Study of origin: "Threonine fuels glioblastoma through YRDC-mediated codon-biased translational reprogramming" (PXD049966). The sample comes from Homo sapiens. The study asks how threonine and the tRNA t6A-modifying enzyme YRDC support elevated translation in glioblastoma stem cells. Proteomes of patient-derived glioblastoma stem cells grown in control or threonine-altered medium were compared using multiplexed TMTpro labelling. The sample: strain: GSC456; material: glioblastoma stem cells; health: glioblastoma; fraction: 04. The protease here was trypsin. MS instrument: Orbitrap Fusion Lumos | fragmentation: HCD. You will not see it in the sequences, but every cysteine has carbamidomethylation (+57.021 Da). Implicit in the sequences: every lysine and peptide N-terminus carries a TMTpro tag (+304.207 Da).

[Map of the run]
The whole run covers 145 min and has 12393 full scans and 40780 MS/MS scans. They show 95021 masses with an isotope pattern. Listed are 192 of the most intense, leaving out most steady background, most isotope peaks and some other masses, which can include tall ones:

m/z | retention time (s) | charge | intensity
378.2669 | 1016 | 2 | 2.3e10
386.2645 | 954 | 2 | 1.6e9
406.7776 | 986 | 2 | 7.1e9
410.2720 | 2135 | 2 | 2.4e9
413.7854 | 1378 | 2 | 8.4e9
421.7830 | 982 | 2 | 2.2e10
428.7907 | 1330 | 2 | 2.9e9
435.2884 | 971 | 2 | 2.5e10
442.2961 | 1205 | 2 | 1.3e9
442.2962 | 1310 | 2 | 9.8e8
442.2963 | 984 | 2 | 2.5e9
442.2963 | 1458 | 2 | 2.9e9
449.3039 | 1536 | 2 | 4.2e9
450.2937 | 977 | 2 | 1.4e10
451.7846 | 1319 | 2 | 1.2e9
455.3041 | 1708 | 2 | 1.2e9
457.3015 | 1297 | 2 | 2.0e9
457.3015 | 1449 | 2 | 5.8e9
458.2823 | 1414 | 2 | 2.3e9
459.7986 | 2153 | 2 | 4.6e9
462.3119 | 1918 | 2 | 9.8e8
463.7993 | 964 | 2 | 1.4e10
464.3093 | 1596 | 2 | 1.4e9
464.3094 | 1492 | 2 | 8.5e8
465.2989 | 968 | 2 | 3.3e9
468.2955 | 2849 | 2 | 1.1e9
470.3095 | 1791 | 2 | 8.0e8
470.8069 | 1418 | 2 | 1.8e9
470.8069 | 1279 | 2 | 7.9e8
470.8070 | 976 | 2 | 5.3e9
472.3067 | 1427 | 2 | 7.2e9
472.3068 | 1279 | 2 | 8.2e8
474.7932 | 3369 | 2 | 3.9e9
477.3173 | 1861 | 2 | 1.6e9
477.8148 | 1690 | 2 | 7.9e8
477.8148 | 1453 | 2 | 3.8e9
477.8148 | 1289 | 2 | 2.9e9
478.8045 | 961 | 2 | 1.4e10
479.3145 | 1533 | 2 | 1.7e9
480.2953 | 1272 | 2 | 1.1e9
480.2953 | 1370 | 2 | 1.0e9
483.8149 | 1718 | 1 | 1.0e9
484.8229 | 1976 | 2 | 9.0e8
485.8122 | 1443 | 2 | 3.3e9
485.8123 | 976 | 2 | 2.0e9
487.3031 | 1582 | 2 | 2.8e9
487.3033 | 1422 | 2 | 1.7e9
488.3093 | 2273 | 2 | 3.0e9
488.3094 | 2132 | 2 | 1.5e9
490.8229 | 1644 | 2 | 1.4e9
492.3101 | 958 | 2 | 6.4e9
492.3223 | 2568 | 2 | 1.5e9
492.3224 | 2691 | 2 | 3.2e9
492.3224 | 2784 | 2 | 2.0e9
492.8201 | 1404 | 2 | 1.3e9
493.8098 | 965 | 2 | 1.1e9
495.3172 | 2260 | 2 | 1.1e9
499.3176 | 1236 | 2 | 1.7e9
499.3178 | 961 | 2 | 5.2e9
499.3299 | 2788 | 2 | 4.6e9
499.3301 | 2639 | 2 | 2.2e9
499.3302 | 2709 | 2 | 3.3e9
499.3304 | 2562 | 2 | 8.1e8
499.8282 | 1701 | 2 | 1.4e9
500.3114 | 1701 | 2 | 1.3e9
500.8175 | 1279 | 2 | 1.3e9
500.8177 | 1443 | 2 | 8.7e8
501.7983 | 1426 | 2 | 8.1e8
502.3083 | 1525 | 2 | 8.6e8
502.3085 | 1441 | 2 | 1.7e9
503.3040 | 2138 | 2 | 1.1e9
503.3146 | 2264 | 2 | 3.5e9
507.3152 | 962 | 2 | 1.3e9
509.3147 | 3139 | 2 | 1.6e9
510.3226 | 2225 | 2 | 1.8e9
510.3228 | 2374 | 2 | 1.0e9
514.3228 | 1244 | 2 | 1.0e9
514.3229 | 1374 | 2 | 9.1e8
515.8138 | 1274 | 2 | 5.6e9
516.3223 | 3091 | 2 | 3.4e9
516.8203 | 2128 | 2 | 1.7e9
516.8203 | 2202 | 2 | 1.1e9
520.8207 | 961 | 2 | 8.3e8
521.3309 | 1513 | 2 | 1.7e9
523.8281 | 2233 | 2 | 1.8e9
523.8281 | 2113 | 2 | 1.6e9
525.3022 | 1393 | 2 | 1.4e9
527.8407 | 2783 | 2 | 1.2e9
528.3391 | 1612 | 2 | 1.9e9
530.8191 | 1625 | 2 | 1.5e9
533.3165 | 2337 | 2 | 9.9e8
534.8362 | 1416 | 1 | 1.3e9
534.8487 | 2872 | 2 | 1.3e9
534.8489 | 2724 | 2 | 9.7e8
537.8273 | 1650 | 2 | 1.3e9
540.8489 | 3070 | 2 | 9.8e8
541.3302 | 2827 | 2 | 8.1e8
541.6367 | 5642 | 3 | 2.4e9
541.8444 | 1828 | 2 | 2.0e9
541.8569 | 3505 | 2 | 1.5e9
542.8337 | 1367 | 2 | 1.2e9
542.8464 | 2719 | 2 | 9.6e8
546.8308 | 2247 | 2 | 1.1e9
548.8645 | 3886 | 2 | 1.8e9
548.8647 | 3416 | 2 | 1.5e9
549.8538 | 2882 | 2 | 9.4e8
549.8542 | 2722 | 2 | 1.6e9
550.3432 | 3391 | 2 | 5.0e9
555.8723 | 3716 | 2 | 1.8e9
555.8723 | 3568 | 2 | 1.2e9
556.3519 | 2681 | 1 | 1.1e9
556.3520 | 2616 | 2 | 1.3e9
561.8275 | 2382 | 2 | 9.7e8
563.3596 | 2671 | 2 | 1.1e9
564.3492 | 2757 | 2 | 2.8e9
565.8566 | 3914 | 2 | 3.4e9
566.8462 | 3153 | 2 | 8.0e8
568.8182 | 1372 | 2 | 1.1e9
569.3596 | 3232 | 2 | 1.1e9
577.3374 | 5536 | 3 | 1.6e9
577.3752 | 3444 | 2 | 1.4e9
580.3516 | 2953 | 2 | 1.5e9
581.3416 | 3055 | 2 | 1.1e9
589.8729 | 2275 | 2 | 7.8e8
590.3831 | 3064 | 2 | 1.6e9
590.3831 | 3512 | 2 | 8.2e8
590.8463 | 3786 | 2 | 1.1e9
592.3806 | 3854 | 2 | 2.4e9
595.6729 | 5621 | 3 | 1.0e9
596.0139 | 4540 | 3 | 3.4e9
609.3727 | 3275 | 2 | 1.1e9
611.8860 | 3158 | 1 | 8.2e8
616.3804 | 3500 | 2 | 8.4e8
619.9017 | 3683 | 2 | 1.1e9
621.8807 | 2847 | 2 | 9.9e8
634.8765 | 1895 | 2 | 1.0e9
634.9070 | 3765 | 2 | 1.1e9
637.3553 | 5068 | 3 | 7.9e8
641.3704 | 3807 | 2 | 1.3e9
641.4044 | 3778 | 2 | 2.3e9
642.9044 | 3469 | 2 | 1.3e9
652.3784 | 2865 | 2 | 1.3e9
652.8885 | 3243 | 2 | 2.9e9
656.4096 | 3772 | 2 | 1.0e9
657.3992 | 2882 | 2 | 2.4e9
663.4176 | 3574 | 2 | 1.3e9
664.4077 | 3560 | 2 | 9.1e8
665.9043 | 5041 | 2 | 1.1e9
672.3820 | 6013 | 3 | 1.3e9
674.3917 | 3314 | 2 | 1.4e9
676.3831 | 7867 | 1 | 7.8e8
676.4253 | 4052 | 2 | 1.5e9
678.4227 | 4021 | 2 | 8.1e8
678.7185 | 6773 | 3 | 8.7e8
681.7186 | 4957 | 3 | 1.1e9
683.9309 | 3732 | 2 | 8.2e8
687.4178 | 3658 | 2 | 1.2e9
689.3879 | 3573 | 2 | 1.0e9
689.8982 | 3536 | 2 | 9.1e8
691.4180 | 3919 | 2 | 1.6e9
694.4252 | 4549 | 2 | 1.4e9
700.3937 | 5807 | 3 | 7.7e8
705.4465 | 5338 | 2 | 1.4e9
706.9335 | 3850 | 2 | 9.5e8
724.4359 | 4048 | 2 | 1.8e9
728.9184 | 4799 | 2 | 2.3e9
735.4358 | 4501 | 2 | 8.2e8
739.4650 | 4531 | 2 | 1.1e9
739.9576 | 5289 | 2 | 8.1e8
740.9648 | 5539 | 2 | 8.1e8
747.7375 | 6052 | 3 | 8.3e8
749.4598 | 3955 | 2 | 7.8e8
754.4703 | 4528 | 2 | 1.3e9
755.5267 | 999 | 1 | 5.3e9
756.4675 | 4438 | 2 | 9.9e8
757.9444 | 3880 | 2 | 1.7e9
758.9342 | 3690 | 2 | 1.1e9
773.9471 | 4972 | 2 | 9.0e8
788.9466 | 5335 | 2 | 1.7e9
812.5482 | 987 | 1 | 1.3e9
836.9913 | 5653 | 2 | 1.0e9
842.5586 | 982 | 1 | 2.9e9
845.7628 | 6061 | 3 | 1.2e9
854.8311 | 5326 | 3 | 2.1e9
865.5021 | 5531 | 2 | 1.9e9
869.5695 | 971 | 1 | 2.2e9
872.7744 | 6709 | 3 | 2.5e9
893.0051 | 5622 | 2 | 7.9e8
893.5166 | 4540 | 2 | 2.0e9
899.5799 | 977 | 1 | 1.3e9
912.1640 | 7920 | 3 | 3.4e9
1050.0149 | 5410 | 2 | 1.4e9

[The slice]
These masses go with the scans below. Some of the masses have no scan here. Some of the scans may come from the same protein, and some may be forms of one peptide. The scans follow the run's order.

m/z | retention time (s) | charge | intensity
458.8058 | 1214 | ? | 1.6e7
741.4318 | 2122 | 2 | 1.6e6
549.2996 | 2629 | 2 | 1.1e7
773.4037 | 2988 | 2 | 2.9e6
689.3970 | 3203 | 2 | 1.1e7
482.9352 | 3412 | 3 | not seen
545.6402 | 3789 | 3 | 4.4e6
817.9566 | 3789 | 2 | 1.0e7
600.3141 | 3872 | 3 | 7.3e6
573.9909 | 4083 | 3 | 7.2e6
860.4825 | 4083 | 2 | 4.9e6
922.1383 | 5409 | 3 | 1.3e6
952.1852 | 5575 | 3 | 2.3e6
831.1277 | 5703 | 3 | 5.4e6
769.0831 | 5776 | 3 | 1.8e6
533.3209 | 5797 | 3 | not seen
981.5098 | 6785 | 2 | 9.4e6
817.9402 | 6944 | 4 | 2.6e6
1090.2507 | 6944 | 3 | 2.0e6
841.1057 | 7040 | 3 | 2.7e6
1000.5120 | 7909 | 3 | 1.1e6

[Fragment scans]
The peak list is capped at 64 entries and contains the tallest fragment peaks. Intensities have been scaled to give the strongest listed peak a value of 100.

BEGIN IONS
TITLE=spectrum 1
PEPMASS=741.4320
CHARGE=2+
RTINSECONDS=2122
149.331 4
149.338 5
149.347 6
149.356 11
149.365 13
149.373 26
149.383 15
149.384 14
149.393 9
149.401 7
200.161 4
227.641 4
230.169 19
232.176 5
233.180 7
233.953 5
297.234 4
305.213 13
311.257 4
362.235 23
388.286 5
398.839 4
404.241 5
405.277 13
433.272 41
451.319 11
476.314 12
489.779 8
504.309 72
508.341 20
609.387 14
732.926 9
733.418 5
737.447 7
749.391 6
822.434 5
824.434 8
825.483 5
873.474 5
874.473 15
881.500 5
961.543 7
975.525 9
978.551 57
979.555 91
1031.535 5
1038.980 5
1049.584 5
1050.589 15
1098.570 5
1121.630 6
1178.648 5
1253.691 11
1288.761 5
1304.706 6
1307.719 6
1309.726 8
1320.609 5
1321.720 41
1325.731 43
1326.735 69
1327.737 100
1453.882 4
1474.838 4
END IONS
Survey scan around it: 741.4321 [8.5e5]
Best match: GAAPGSQTGK, 99%
Explained peaks: b3 at 504.31, y7 at 978.55, b2 at 433.27, b1 at 362.24, y2 at 508.34, y3 at 609.39, a2 at 405.28, intact tag at 305.21, a3 at 476.31, y1 at 451.32, y7^2 at 489.78, y4 at 737.45, y8 at 1049.58, y6 at 881.50, b7 at 873.47, b9 at 1031.54

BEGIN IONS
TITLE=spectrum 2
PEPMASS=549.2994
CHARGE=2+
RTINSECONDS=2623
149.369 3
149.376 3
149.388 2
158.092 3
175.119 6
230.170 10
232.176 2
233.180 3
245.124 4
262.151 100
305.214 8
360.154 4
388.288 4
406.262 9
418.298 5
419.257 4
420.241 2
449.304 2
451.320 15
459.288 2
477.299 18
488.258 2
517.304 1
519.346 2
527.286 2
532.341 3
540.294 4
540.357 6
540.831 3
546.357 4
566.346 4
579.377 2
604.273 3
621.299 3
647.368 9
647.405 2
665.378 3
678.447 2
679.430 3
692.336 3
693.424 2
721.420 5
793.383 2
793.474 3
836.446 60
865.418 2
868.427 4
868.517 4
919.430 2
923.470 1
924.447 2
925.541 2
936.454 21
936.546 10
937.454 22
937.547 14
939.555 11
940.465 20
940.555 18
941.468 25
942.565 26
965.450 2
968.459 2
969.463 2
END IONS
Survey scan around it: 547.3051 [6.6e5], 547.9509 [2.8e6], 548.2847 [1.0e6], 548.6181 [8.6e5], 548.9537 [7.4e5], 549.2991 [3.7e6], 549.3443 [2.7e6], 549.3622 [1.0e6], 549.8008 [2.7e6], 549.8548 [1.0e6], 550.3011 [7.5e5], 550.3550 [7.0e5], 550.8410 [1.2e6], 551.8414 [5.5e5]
Best match: TAPFDSR, 98%
Explained peaks: y2 at 262.15, b5 at 836.45, b2 at 477.30, b1 at 406.26, intact tag at 305.21, y1 at 175.12, b4 at 721.42, y3-NH3 at 360.15, p-H2O^2 at 540.29, a3 at 546.36, y2-NH3 at 245.12, y1-NH3 at 158.09, y5 at 621.30, y6 at 692.34, y5-NH3 at 604.27, b2-H2O at 459.29, a4 at 693.42, a2 at 449.30, b6 at 923.47

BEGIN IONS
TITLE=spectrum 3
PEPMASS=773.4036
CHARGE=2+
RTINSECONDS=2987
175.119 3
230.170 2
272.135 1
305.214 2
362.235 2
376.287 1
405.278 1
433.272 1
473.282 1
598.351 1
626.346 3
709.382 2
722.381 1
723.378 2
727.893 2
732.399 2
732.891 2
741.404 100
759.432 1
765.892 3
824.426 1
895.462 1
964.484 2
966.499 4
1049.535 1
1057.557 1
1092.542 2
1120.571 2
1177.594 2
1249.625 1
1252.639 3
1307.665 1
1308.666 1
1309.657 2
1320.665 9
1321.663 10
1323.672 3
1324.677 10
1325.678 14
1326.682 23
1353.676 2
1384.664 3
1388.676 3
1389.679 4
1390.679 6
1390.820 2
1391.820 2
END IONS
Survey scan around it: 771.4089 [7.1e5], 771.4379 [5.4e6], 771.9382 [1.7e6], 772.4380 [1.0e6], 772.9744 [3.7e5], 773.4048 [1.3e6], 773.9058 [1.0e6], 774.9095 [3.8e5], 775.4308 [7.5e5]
Best match: GAM[Oxidation]AATYSALNR, 90%
Explained peaks: p-CH4SO^2 at 741.40, y9 at 966.50, y1 at 175.12, b11-H2O at 1353.68, intact tag at 305.21, b1 at 362.24, y11-CH4SO at 1120.57, y6 at 723.38, y7 at 824.43, y8 at 895.46, y2-NH3 at 272.14, a2 at 405.28, y4 at 473.28, y10-CH4SO at 1049.54, b5 at 722.38, b2 at 433.27, b6-CH4SO at 759.43

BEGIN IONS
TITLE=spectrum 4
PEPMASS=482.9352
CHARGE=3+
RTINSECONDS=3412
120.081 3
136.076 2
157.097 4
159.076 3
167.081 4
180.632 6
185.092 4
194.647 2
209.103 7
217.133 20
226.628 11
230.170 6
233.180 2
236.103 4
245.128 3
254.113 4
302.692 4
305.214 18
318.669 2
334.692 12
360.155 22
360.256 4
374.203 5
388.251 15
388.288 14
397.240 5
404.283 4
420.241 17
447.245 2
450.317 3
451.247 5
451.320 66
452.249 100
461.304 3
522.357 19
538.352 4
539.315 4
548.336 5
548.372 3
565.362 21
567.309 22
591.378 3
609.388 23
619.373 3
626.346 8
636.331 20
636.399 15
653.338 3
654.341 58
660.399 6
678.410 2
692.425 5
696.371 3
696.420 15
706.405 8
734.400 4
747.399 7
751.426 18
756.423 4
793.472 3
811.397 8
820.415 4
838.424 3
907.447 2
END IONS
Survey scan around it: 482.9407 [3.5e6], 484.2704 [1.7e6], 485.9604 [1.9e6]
Best match: M[Oxidation]PFDANK, 99%
Explained peaks: b1 at 452.25, y1 at 451.32, internal PFD at 360.16, y2 at 565.36, intact tag at 305.21, y4 at 751.43, y3 at 636.40, b4 at 811.40, b4-CH4SO at 747.40, y2-NH3 at 548.34, y4-NH3 at 734.40, y3-NH3 at 619.37, imm. F at 120.08, b3 at 696.37

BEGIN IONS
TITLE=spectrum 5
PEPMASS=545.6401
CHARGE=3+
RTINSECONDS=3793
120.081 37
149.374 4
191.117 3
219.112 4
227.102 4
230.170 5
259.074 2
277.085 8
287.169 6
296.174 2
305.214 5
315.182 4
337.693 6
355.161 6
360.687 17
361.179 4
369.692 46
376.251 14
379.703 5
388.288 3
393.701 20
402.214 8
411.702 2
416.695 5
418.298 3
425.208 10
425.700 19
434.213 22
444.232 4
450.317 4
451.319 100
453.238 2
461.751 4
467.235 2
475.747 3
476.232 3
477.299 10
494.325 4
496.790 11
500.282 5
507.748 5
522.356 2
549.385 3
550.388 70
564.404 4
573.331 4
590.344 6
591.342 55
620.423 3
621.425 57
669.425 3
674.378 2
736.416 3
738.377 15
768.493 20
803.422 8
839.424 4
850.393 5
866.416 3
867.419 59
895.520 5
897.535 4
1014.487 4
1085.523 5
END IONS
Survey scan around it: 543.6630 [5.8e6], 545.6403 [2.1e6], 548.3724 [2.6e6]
Best match: ATNM[Oxidation]EFAVK, 99%
Explained peaks: y1 at 451.32, y2 at 550.39, b5 at 867.42, y3 at 621.43, b3 at 591.34, imm. F at 120.08, y4 at 768.49, b4 at 738.38, b1 at 376.25, b2 at 477.30, internal M[Oxidation]E at 277.09, b5-CH4SO at 803.42, b7 at 1085.52, b5-NH3 at 850.39, intact tag at 305.21, b6 at 1014.49, b3-H2O at 573.33, internal FA at 219.11, a5 at 839.42, y5 at 897.54, internal FA-CO at 191.12, b4-CH4SO at 674.38, internal M[Oxidation]E-H2O at 259.07

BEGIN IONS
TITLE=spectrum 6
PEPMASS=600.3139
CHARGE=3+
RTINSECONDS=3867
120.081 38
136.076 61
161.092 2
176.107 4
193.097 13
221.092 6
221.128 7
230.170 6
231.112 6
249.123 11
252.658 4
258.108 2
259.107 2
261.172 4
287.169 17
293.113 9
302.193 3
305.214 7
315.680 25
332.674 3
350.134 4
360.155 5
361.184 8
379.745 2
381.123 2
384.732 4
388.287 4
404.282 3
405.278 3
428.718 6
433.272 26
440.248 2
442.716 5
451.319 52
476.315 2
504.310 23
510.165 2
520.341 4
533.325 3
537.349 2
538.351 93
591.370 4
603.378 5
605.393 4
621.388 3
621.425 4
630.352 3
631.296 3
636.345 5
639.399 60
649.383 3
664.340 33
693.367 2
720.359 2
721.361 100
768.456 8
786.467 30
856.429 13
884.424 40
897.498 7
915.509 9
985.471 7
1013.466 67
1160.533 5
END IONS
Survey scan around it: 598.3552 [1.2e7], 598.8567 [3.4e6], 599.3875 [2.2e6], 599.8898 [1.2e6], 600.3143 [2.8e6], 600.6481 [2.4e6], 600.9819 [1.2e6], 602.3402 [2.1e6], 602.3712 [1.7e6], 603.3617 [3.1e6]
Best match: QACGYEFTSK, 99%
Explained peaks: b4 at 721.36, y2 at 538.35, b6 at 1013.47, imm. Y at 136.08, y3 at 639.40, y1 at 451.32, b5 at 884.42, imm. F at 120.08, b3 at 664.34, y4 at 786.47, b1 at 433.27, b2 at 504.31, internal GY-CO at 193.10, a5 at 856.43, internal FT at 249.12, y5 at 915.51, internal YE at 293.11, y4-H2O at 768.46, a6 at 985.47, intact tag at 305.21, internal FT-CO at 221.13, y5-H2O at 897.50, internal GY at 221.09, internal FT-H2O at 231.11, a3 at 636.35, b7 at 1160.53, y4-H2O^2 at 384.73, y2-H2O at 520.34, internal GYE at 350.13, y3-H2O at 621.39, a1 at 405.28, a4 at 693.37, internal CGYE at 510.17, a2 at 476.32, internal CGY at 381.12

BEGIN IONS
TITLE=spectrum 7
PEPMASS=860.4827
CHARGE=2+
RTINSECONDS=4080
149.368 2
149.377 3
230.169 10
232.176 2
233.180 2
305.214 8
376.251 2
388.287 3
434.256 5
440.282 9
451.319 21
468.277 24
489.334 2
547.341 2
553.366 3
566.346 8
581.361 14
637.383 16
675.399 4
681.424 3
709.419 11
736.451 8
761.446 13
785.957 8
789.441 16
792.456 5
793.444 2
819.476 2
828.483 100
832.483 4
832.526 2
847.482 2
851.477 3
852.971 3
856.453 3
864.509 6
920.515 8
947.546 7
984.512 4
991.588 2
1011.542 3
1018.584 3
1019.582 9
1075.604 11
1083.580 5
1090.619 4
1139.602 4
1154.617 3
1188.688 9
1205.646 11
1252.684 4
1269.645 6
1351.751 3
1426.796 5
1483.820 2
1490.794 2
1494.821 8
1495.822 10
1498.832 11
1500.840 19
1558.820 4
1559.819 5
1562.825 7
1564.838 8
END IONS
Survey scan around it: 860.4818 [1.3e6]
Best match: YLGAM[Oxidation]QVADK, 99%
Explained peaks: p-CH4SO^2 at 828.48, b1 at 468.28, y1 at 451.32, y3 at 637.38, b2 at 581.36, b4 at 709.42, b9-CH4SO at 1205.65, y8-CH4SO at 1075.60, a1 at 440.28, b7-CH4SO at 1019.58, y9-CH4SO at 1188.69, intact tag at 305.21, b6-CH4SO at 920.52, y2 at 566.35, y4 at 736.45, y6-CH4SO at 947.55, b9 at 1269.65, y5 at 864.51, b5-CH4SO at 792.46, b7 at 1083.58, b6 at 984.51, b8-CH4SO at 1090.62, y8 at 1139.60, y9 at 1252.68, y7-CH4SO at 1018.58, p-H2O^2 at 851.48, a4 at 681.42, a2 at 553.37, b8 at 1154.62, b5 at 856.45, y6 at 1011.54, y5-NH3 at 847.48

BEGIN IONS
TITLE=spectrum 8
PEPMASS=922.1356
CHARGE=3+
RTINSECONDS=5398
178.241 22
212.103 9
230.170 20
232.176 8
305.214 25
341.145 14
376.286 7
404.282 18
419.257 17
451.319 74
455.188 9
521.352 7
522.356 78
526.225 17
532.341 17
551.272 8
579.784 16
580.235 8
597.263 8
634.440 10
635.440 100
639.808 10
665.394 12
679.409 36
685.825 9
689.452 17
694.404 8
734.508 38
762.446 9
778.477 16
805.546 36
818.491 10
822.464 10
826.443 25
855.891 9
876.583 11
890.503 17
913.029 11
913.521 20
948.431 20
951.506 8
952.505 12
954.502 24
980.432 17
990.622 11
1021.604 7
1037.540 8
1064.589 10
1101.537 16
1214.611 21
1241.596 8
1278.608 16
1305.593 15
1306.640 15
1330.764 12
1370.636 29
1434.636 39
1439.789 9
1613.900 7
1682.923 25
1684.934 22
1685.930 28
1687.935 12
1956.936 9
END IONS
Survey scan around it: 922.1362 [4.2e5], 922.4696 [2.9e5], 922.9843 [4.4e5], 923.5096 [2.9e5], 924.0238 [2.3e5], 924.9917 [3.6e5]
Best match: NLFM[Dioxidation]QMGM[Oxidation]EPNENAAVIAK, 45%; NLFMQM[Dioxidation]GM[Oxidation]EPNENAAVIAK, 40%
Same sequence; the site is what is uncertain.
Explained peaks, taking the likeliest candidate: y3 at 635.44, y2 at 522.36, y1 at 451.32, b9 at 1434.64, y4 at 734.51, b3 at 679.41, y5 at 805.55, b9-CH4SO at 1370.64, intact tag at 305.21, b2 at 532.34, internal PNENA at 526.23, b1 at 419.26, b6 at 1101.54, b8 at 1305.59, internal EPN at 341.15, y10 at 1330.76, y7 at 990.62, y6 at 876.58, internal PNEN at 455.19, internal PN at 212.10, b8-CH4SO at 1241.60, internal PNENAA at 597.26

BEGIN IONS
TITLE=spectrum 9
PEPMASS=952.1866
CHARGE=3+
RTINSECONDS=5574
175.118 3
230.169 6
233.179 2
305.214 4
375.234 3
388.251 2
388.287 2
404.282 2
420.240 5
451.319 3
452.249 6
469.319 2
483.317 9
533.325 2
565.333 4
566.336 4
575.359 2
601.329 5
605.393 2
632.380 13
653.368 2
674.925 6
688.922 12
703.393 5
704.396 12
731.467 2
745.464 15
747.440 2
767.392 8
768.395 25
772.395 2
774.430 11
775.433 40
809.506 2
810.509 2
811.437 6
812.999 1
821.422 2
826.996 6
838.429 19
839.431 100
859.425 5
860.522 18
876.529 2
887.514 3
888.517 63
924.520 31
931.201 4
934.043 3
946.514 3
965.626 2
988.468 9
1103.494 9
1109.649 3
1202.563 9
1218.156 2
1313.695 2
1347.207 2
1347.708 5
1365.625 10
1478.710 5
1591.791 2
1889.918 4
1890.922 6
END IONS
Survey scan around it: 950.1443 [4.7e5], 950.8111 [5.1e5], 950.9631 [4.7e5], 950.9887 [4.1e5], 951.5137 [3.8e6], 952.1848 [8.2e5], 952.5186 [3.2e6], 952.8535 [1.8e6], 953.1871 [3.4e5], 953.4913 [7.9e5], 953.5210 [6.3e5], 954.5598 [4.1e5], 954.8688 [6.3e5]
Best match: DLKPSNILYVDESGNPESIR, 99%
Explained peaks: b8^2 at 745.46, b6^2 at 632.38, b7^2 at 688.92, y12 at 1365.63, b3^2 at 483.32, y10 at 1103.49, y11 at 1202.56, y9 at 988.47, b9^2 at 827.00, y17 isotope at 1890.92, y13 at 1478.71, y8 at 859.43, b1 at 420.24, y5 at 601.33, y17 at 1889.92, intact tag at 305.21, p-NH3^3 at 946.51, b11^2 at 934.04, y1 at 175.12, y3 at 375.23, b10^2 at 876.53, b3 at 965.63, y7 at 772.40, y19^2 at 1218.16, b5^2 at 575.36, b2 at 533.33, y14 at 1591.79

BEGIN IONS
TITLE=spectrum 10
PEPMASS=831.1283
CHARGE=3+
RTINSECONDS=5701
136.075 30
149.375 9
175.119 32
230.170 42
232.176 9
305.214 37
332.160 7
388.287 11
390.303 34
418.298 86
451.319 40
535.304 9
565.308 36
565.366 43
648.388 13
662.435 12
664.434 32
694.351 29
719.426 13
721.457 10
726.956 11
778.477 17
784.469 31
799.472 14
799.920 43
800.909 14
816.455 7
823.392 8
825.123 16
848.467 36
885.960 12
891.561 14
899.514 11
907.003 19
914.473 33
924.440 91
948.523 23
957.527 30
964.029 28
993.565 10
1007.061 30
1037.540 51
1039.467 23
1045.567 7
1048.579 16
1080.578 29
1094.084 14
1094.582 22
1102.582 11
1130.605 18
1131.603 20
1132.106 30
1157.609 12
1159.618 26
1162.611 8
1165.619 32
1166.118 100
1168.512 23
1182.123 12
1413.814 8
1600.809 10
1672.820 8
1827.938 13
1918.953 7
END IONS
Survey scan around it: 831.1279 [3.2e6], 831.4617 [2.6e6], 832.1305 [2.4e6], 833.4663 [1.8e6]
Best match: IFVGGIKEDTEEYNLR, 99%
Explained peaks: y7 at 924.44, b1 at 418.30, y15^2 at 1037.54, b2 at 565.37, intact tag at 305.21, y4 at 565.31, a1 at 390.30, y13^2 at 914.47, y1 at 175.12, b3 at 664.43, b9^2 at 784.47, imm. Y at 136.08, y5 at 694.35, b12^2 at 964.03, y8 at 1039.47, y9 at 1168.51, b14-NH3^2 isotope at 1094.58, b5 at 778.48, p-H2O^3 at 825.12, b14-NH3^2 at 1094.08, b6 at 891.56, y10^2 at 800.91, y13 at 1827.94, b7^2 at 662.44, y12^2 at 885.96, b8^2 at 726.96, b11^2 at 899.51, b14^2 at 1102.58, b4 at 721.46, y10 at 1600.81, y6 at 823.39, b13^2 at 1045.57

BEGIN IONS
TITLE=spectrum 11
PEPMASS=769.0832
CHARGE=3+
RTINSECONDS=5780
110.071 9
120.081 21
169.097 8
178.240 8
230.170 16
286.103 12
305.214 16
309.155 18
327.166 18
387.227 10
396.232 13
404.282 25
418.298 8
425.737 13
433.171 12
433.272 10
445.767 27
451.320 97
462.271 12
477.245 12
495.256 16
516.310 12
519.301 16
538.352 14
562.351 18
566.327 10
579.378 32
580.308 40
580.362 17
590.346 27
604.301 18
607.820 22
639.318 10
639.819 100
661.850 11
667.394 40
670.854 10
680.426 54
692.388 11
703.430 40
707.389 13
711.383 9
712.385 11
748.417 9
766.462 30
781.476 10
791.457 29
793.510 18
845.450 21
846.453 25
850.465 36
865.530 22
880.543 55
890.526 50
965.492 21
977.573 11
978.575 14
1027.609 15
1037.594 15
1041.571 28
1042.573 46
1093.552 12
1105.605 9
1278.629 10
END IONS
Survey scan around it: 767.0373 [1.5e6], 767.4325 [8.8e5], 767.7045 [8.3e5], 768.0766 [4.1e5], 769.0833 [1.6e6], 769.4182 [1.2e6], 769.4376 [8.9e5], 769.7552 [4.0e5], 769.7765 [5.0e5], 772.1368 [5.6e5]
Best match: VGELM[Oxidation]DQNAFSLTQK, 99%
Explained peaks: y1 at 451.32, y5 at 880.54, y3 at 680.43, b4 at 703.43, b5 at 850.47, y2 at 579.38, b3 at 590.35, b1 at 404.28, b6 at 965.49, imm. F at 120.08, y4 at 793.51, a3 at 562.35, intact tag at 305.21, y6 at 1027.61, b7 at 1093.55, b9 at 1278.63

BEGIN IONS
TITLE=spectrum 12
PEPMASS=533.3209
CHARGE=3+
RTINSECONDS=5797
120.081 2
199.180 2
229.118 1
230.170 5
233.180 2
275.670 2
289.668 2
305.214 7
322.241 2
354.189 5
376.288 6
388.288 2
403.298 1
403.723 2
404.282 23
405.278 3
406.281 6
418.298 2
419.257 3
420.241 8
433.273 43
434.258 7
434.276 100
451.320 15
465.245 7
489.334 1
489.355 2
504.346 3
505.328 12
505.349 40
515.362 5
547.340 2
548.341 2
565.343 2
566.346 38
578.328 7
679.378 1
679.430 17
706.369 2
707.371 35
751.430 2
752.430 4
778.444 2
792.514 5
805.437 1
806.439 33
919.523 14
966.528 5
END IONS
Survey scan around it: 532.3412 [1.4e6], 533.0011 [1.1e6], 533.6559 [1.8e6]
Best match: CIEVLIDK, 99%
Explained peaks: y2 at 566.35, b3 at 707.37, b4 at 806.44, y3 at 679.43, y1 at 451.32, b5 at 919.52, b2 at 578.33, b1 at 465.25, intact tag at 305.21, y4 at 792.51, y2-H2O at 548.34, a4 at 778.44, a3 at 679.38

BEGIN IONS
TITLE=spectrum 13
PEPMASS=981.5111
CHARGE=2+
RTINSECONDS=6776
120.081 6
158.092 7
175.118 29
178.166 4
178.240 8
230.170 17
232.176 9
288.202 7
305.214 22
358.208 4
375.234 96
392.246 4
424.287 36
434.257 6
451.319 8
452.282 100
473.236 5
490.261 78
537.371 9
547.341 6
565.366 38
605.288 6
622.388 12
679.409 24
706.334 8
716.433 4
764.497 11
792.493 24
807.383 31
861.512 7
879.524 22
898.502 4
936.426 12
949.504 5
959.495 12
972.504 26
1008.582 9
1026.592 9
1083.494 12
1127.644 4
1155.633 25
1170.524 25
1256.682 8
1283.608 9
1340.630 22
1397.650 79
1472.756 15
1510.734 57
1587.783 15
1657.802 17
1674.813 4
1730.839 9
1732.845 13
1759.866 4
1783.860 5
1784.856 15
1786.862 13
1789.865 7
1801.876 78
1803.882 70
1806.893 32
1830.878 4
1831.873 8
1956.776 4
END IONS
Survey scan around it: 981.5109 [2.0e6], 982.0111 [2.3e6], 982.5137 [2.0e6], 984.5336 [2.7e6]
Best match: FIGGLSFETTDDSLR, 99%
Explained peaks: b1 at 452.28, y3 at 375.23, y13 at 1397.65, y4 at 490.26, y14 at 1510.73, b2 at 565.37, a1 at 424.29, y7 at 807.38, y1 at 175.12, p-H2O^2 at 972.50, b8 at 1155.63, y10 at 1170.52, b4 at 679.41, b5 at 792.49, y12 at 1340.63, intact tag at 305.21, b6 at 879.52, b11 at 1472.76, b12 at 1587.78, y8 at 936.43, y9 at 1083.49, b3 at 622.39, a5 at 764.50, y11 at 1283.61, b7-H2O at 1008.58, b7 at 1026.59, a2 at 537.37, y6 at 706.33, b9 at 1256.68, y1-NH3 at 158.09, y2 at 288.20, b6-H2O at 861.51, imm. F at 120.08, y5 at 605.29, y4-NH3 at 473.24, y3-NH3 at 358.21, b13 at 1674.81, a8 at 1127.64

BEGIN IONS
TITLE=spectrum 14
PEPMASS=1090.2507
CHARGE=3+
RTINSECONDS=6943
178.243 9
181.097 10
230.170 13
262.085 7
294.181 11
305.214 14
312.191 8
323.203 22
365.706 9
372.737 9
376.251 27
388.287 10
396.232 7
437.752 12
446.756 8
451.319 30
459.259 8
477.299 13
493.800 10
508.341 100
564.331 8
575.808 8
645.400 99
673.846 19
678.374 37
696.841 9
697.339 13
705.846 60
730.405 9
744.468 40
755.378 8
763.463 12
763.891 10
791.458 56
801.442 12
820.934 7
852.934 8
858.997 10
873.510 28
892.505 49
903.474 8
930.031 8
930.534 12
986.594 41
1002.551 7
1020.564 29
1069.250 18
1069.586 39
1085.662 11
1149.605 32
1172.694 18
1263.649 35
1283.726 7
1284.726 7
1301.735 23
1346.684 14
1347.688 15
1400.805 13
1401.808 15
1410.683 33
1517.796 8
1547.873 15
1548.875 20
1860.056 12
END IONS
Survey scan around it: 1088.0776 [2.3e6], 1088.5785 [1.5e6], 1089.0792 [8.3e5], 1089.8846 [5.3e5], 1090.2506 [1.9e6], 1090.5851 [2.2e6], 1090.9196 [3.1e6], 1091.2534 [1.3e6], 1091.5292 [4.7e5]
Best match: ATSNLTQENM[Oxidation]PTLFVESVLEVHGK, 99%
Explained peaks: y2 at 508.34, y3 at 645.40, b5 at 791.46, b6 at 892.51, y6 at 986.59, y4 at 744.47, b4 at 678.37, b9 at 1263.65, b10 at 1410.68, b8 at 1149.61, y1 at 451.32, b7 at 1020.56, y5 at 873.51, b1 at 376.25, y9 at 1301.74, y3^2 at 323.20, y11 isotope at 1548.88, y8 at 1172.69, y10 isotope at 1401.81, b10-CH4SO isotope at 1347.69, y11 at 1547.87, intact tag at 305.21, b10-CH4SO at 1346.68, b2 at 477.30, y10 at 1400.81, a5 at 763.46, y14^2 isotope at 930.53, internal PTL-H2O at 294.18, y7 at 1085.66, y6^2 at 493.80, y4^2 at 372.74, internal PTLF at 459.26, internal PTL at 312.19, b3 at 564.33, y14^2 at 930.03, internal NM[Oxidation] at 262.09, b7-H2O at 1002.55, y9-H2O isotope at 1284.73, y9-H2O at 1283.73

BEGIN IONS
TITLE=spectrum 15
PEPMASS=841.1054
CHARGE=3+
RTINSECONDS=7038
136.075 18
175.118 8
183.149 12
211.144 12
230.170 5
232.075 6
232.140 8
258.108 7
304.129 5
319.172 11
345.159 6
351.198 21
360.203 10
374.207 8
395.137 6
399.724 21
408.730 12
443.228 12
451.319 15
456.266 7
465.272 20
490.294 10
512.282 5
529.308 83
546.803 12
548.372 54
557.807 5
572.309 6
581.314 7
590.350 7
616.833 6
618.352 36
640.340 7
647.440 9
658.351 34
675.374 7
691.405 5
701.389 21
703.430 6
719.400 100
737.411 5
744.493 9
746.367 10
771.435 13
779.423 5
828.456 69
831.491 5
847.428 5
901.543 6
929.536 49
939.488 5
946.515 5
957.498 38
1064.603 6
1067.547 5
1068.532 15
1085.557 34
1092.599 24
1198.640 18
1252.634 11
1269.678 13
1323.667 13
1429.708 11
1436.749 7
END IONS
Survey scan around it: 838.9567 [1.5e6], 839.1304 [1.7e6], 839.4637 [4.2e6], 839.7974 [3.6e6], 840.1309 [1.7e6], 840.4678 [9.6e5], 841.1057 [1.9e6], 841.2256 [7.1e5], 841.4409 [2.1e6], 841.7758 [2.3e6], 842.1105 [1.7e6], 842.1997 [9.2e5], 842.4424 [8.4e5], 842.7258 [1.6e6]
Best match: GGAQTPLYCALQEGIEPLSGR, 99%
Explained peaks: b5 at 719.40, y5 at 529.31, y8 at 828.46, b7 at 929.54, y9 at 957.50, b4 at 618.35, y6 at 658.35, y10 at 1085.56, b8 at 1092.60, b5-H2O at 701.39, y11 at 1198.64, imm. Y at 136.08, y10-NH3 at 1068.53, y12 at 1269.68, b10 at 1323.67, y7 at 771.44, internal PL at 211.14, internal PL-CO at 183.15, y13 at 1429.71, y3 at 319.17, b9 at 1252.63, b3 at 490.29, internal PLY at 374.21, y2 at 232.14, y1 at 175.12, b11 at 1436.75, y6-H2O at 640.34, internal QE at 258.11, internal CAL at 345.16, a7 at 901.54, internal CA at 232.08, internal YCA at 395.14, a8 at 1064.60, a5 at 691.41, y9-H2O at 939.49, y5-NH3 at 512.28, y10-H2O at 1067.55

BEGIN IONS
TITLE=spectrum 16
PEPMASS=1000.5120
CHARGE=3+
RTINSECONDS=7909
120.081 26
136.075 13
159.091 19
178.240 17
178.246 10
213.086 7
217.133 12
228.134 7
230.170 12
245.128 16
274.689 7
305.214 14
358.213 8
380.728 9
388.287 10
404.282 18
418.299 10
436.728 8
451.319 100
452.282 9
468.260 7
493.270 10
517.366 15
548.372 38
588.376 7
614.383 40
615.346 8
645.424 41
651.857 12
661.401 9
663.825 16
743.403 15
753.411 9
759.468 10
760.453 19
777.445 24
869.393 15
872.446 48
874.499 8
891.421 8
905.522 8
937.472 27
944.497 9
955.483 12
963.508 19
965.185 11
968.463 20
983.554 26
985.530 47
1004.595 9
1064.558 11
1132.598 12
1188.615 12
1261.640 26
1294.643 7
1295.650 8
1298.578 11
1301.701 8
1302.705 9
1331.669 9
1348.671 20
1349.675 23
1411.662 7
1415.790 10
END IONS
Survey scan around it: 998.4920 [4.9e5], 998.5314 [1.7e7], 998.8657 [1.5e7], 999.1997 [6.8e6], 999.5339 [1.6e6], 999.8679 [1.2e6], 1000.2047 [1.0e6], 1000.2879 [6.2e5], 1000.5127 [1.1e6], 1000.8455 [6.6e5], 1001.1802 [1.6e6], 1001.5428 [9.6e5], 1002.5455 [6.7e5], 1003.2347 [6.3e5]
Best match: FYQEIFESPFLTETGEYYK, 99%
Explained peaks: y1 at 451.32, b4 at 872.45, b5 at 985.53, y2 at 614.38, imm. F at 120.08, b7 at 1261.64, y3 at 777.45, b8 isotope at 1349.68, b8 at 1348.67, y5 at 963.51, internal PF at 245.13, b3 at 743.40, intact tag at 305.21, imm. Y at 136.08, b6 at 1132.60, internal PF-CO at 217.13, y6 at 1064.56, b1 at 452.28, y8 isotope at 1295.65, internal PFL at 358.21, b2 at 615.35, y8 at 1294.64

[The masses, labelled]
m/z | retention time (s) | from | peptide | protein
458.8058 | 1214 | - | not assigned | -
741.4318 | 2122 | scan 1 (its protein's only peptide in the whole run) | GAAPGSQTGK | ZNF592 (rests on one peptide)
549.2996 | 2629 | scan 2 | TAPFDSR | COX6B1
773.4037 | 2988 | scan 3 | GAM[Oxidation]AATYSALNR | RPS6KA3
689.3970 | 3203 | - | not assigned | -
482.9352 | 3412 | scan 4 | M[Oxidation]PFDANK | CTNNBL1
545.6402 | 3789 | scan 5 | ATNM[Oxidation]EFAVK | RPS6KA3
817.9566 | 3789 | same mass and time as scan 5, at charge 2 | ATNM[Oxidation]EFAVK | RPS6KA3
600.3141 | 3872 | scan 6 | QACGYEFTSK | CUL2
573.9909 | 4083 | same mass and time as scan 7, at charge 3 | YLGAM[Oxidation]QVADK | CTNNBL1
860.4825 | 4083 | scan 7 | YLGAM[Oxidation]QVADK | CTNNBL1
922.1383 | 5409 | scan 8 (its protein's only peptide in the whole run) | NLFM[Dioxidation]QMGM[Oxidation]EPNENAAVIAK (site uncertain) | PPP1R9A (rests on one peptide)
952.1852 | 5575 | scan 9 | DLKPSNILYVDESGNPESIR | RPS6KA3
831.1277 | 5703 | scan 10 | IFVGGIKEDTEEYNLR | HNRNPA3
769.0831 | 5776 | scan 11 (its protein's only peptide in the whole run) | VGELM[Oxidation]DQNAFSLTQK | GTF2H5 (rests on one peptide)
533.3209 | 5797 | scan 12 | CIEVLIDK | CUL2
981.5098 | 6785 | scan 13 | FIGGLSFETTDDSLR | HNRNPA3
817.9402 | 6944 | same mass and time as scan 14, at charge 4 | ATSNLTQENM[Oxidation]PTLFVESVLEVHGK | CUL2
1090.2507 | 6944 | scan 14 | ATSNLTQENM[Oxidation]PTLFVESVLEVHGK | CUL2
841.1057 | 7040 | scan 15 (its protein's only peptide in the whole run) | GGAQTPLYCALQEGIEPLSGR | DHRS13 (rests on one peptide)
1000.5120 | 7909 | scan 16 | FYQEIFESPFLTETGEYYK | CUL2

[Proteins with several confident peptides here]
- Scans 3, 5 and 9: 3 peptides of Ribosomal protein S6 kinase alpha-3 (RPS6KA3, P51812). These scans cover residues 443-451, 539-558 and 701-712 of its 740 residues.
- Scans 4 and 7: 2 peptides of Beta-catenin-like protein 1 (CTNNBL1, Q8WYA6). These scans cover residues 253-259 and 448-457 of its 563 residues.
- Scans 6, 12, 14 and 16: 4 peptides of Cullin-2 (CUL2, Q13617). These scans cover residues 202-220, 326-349, 463-472 and 721-728 of its 745 residues.
- Scans 10 and 13: 2 peptides of Heterogeneous nuclear ribonucleoprotein A3 (HNRNPA3, P51991). These scans cover residues 38-52 and 128-143 of its 378 residues.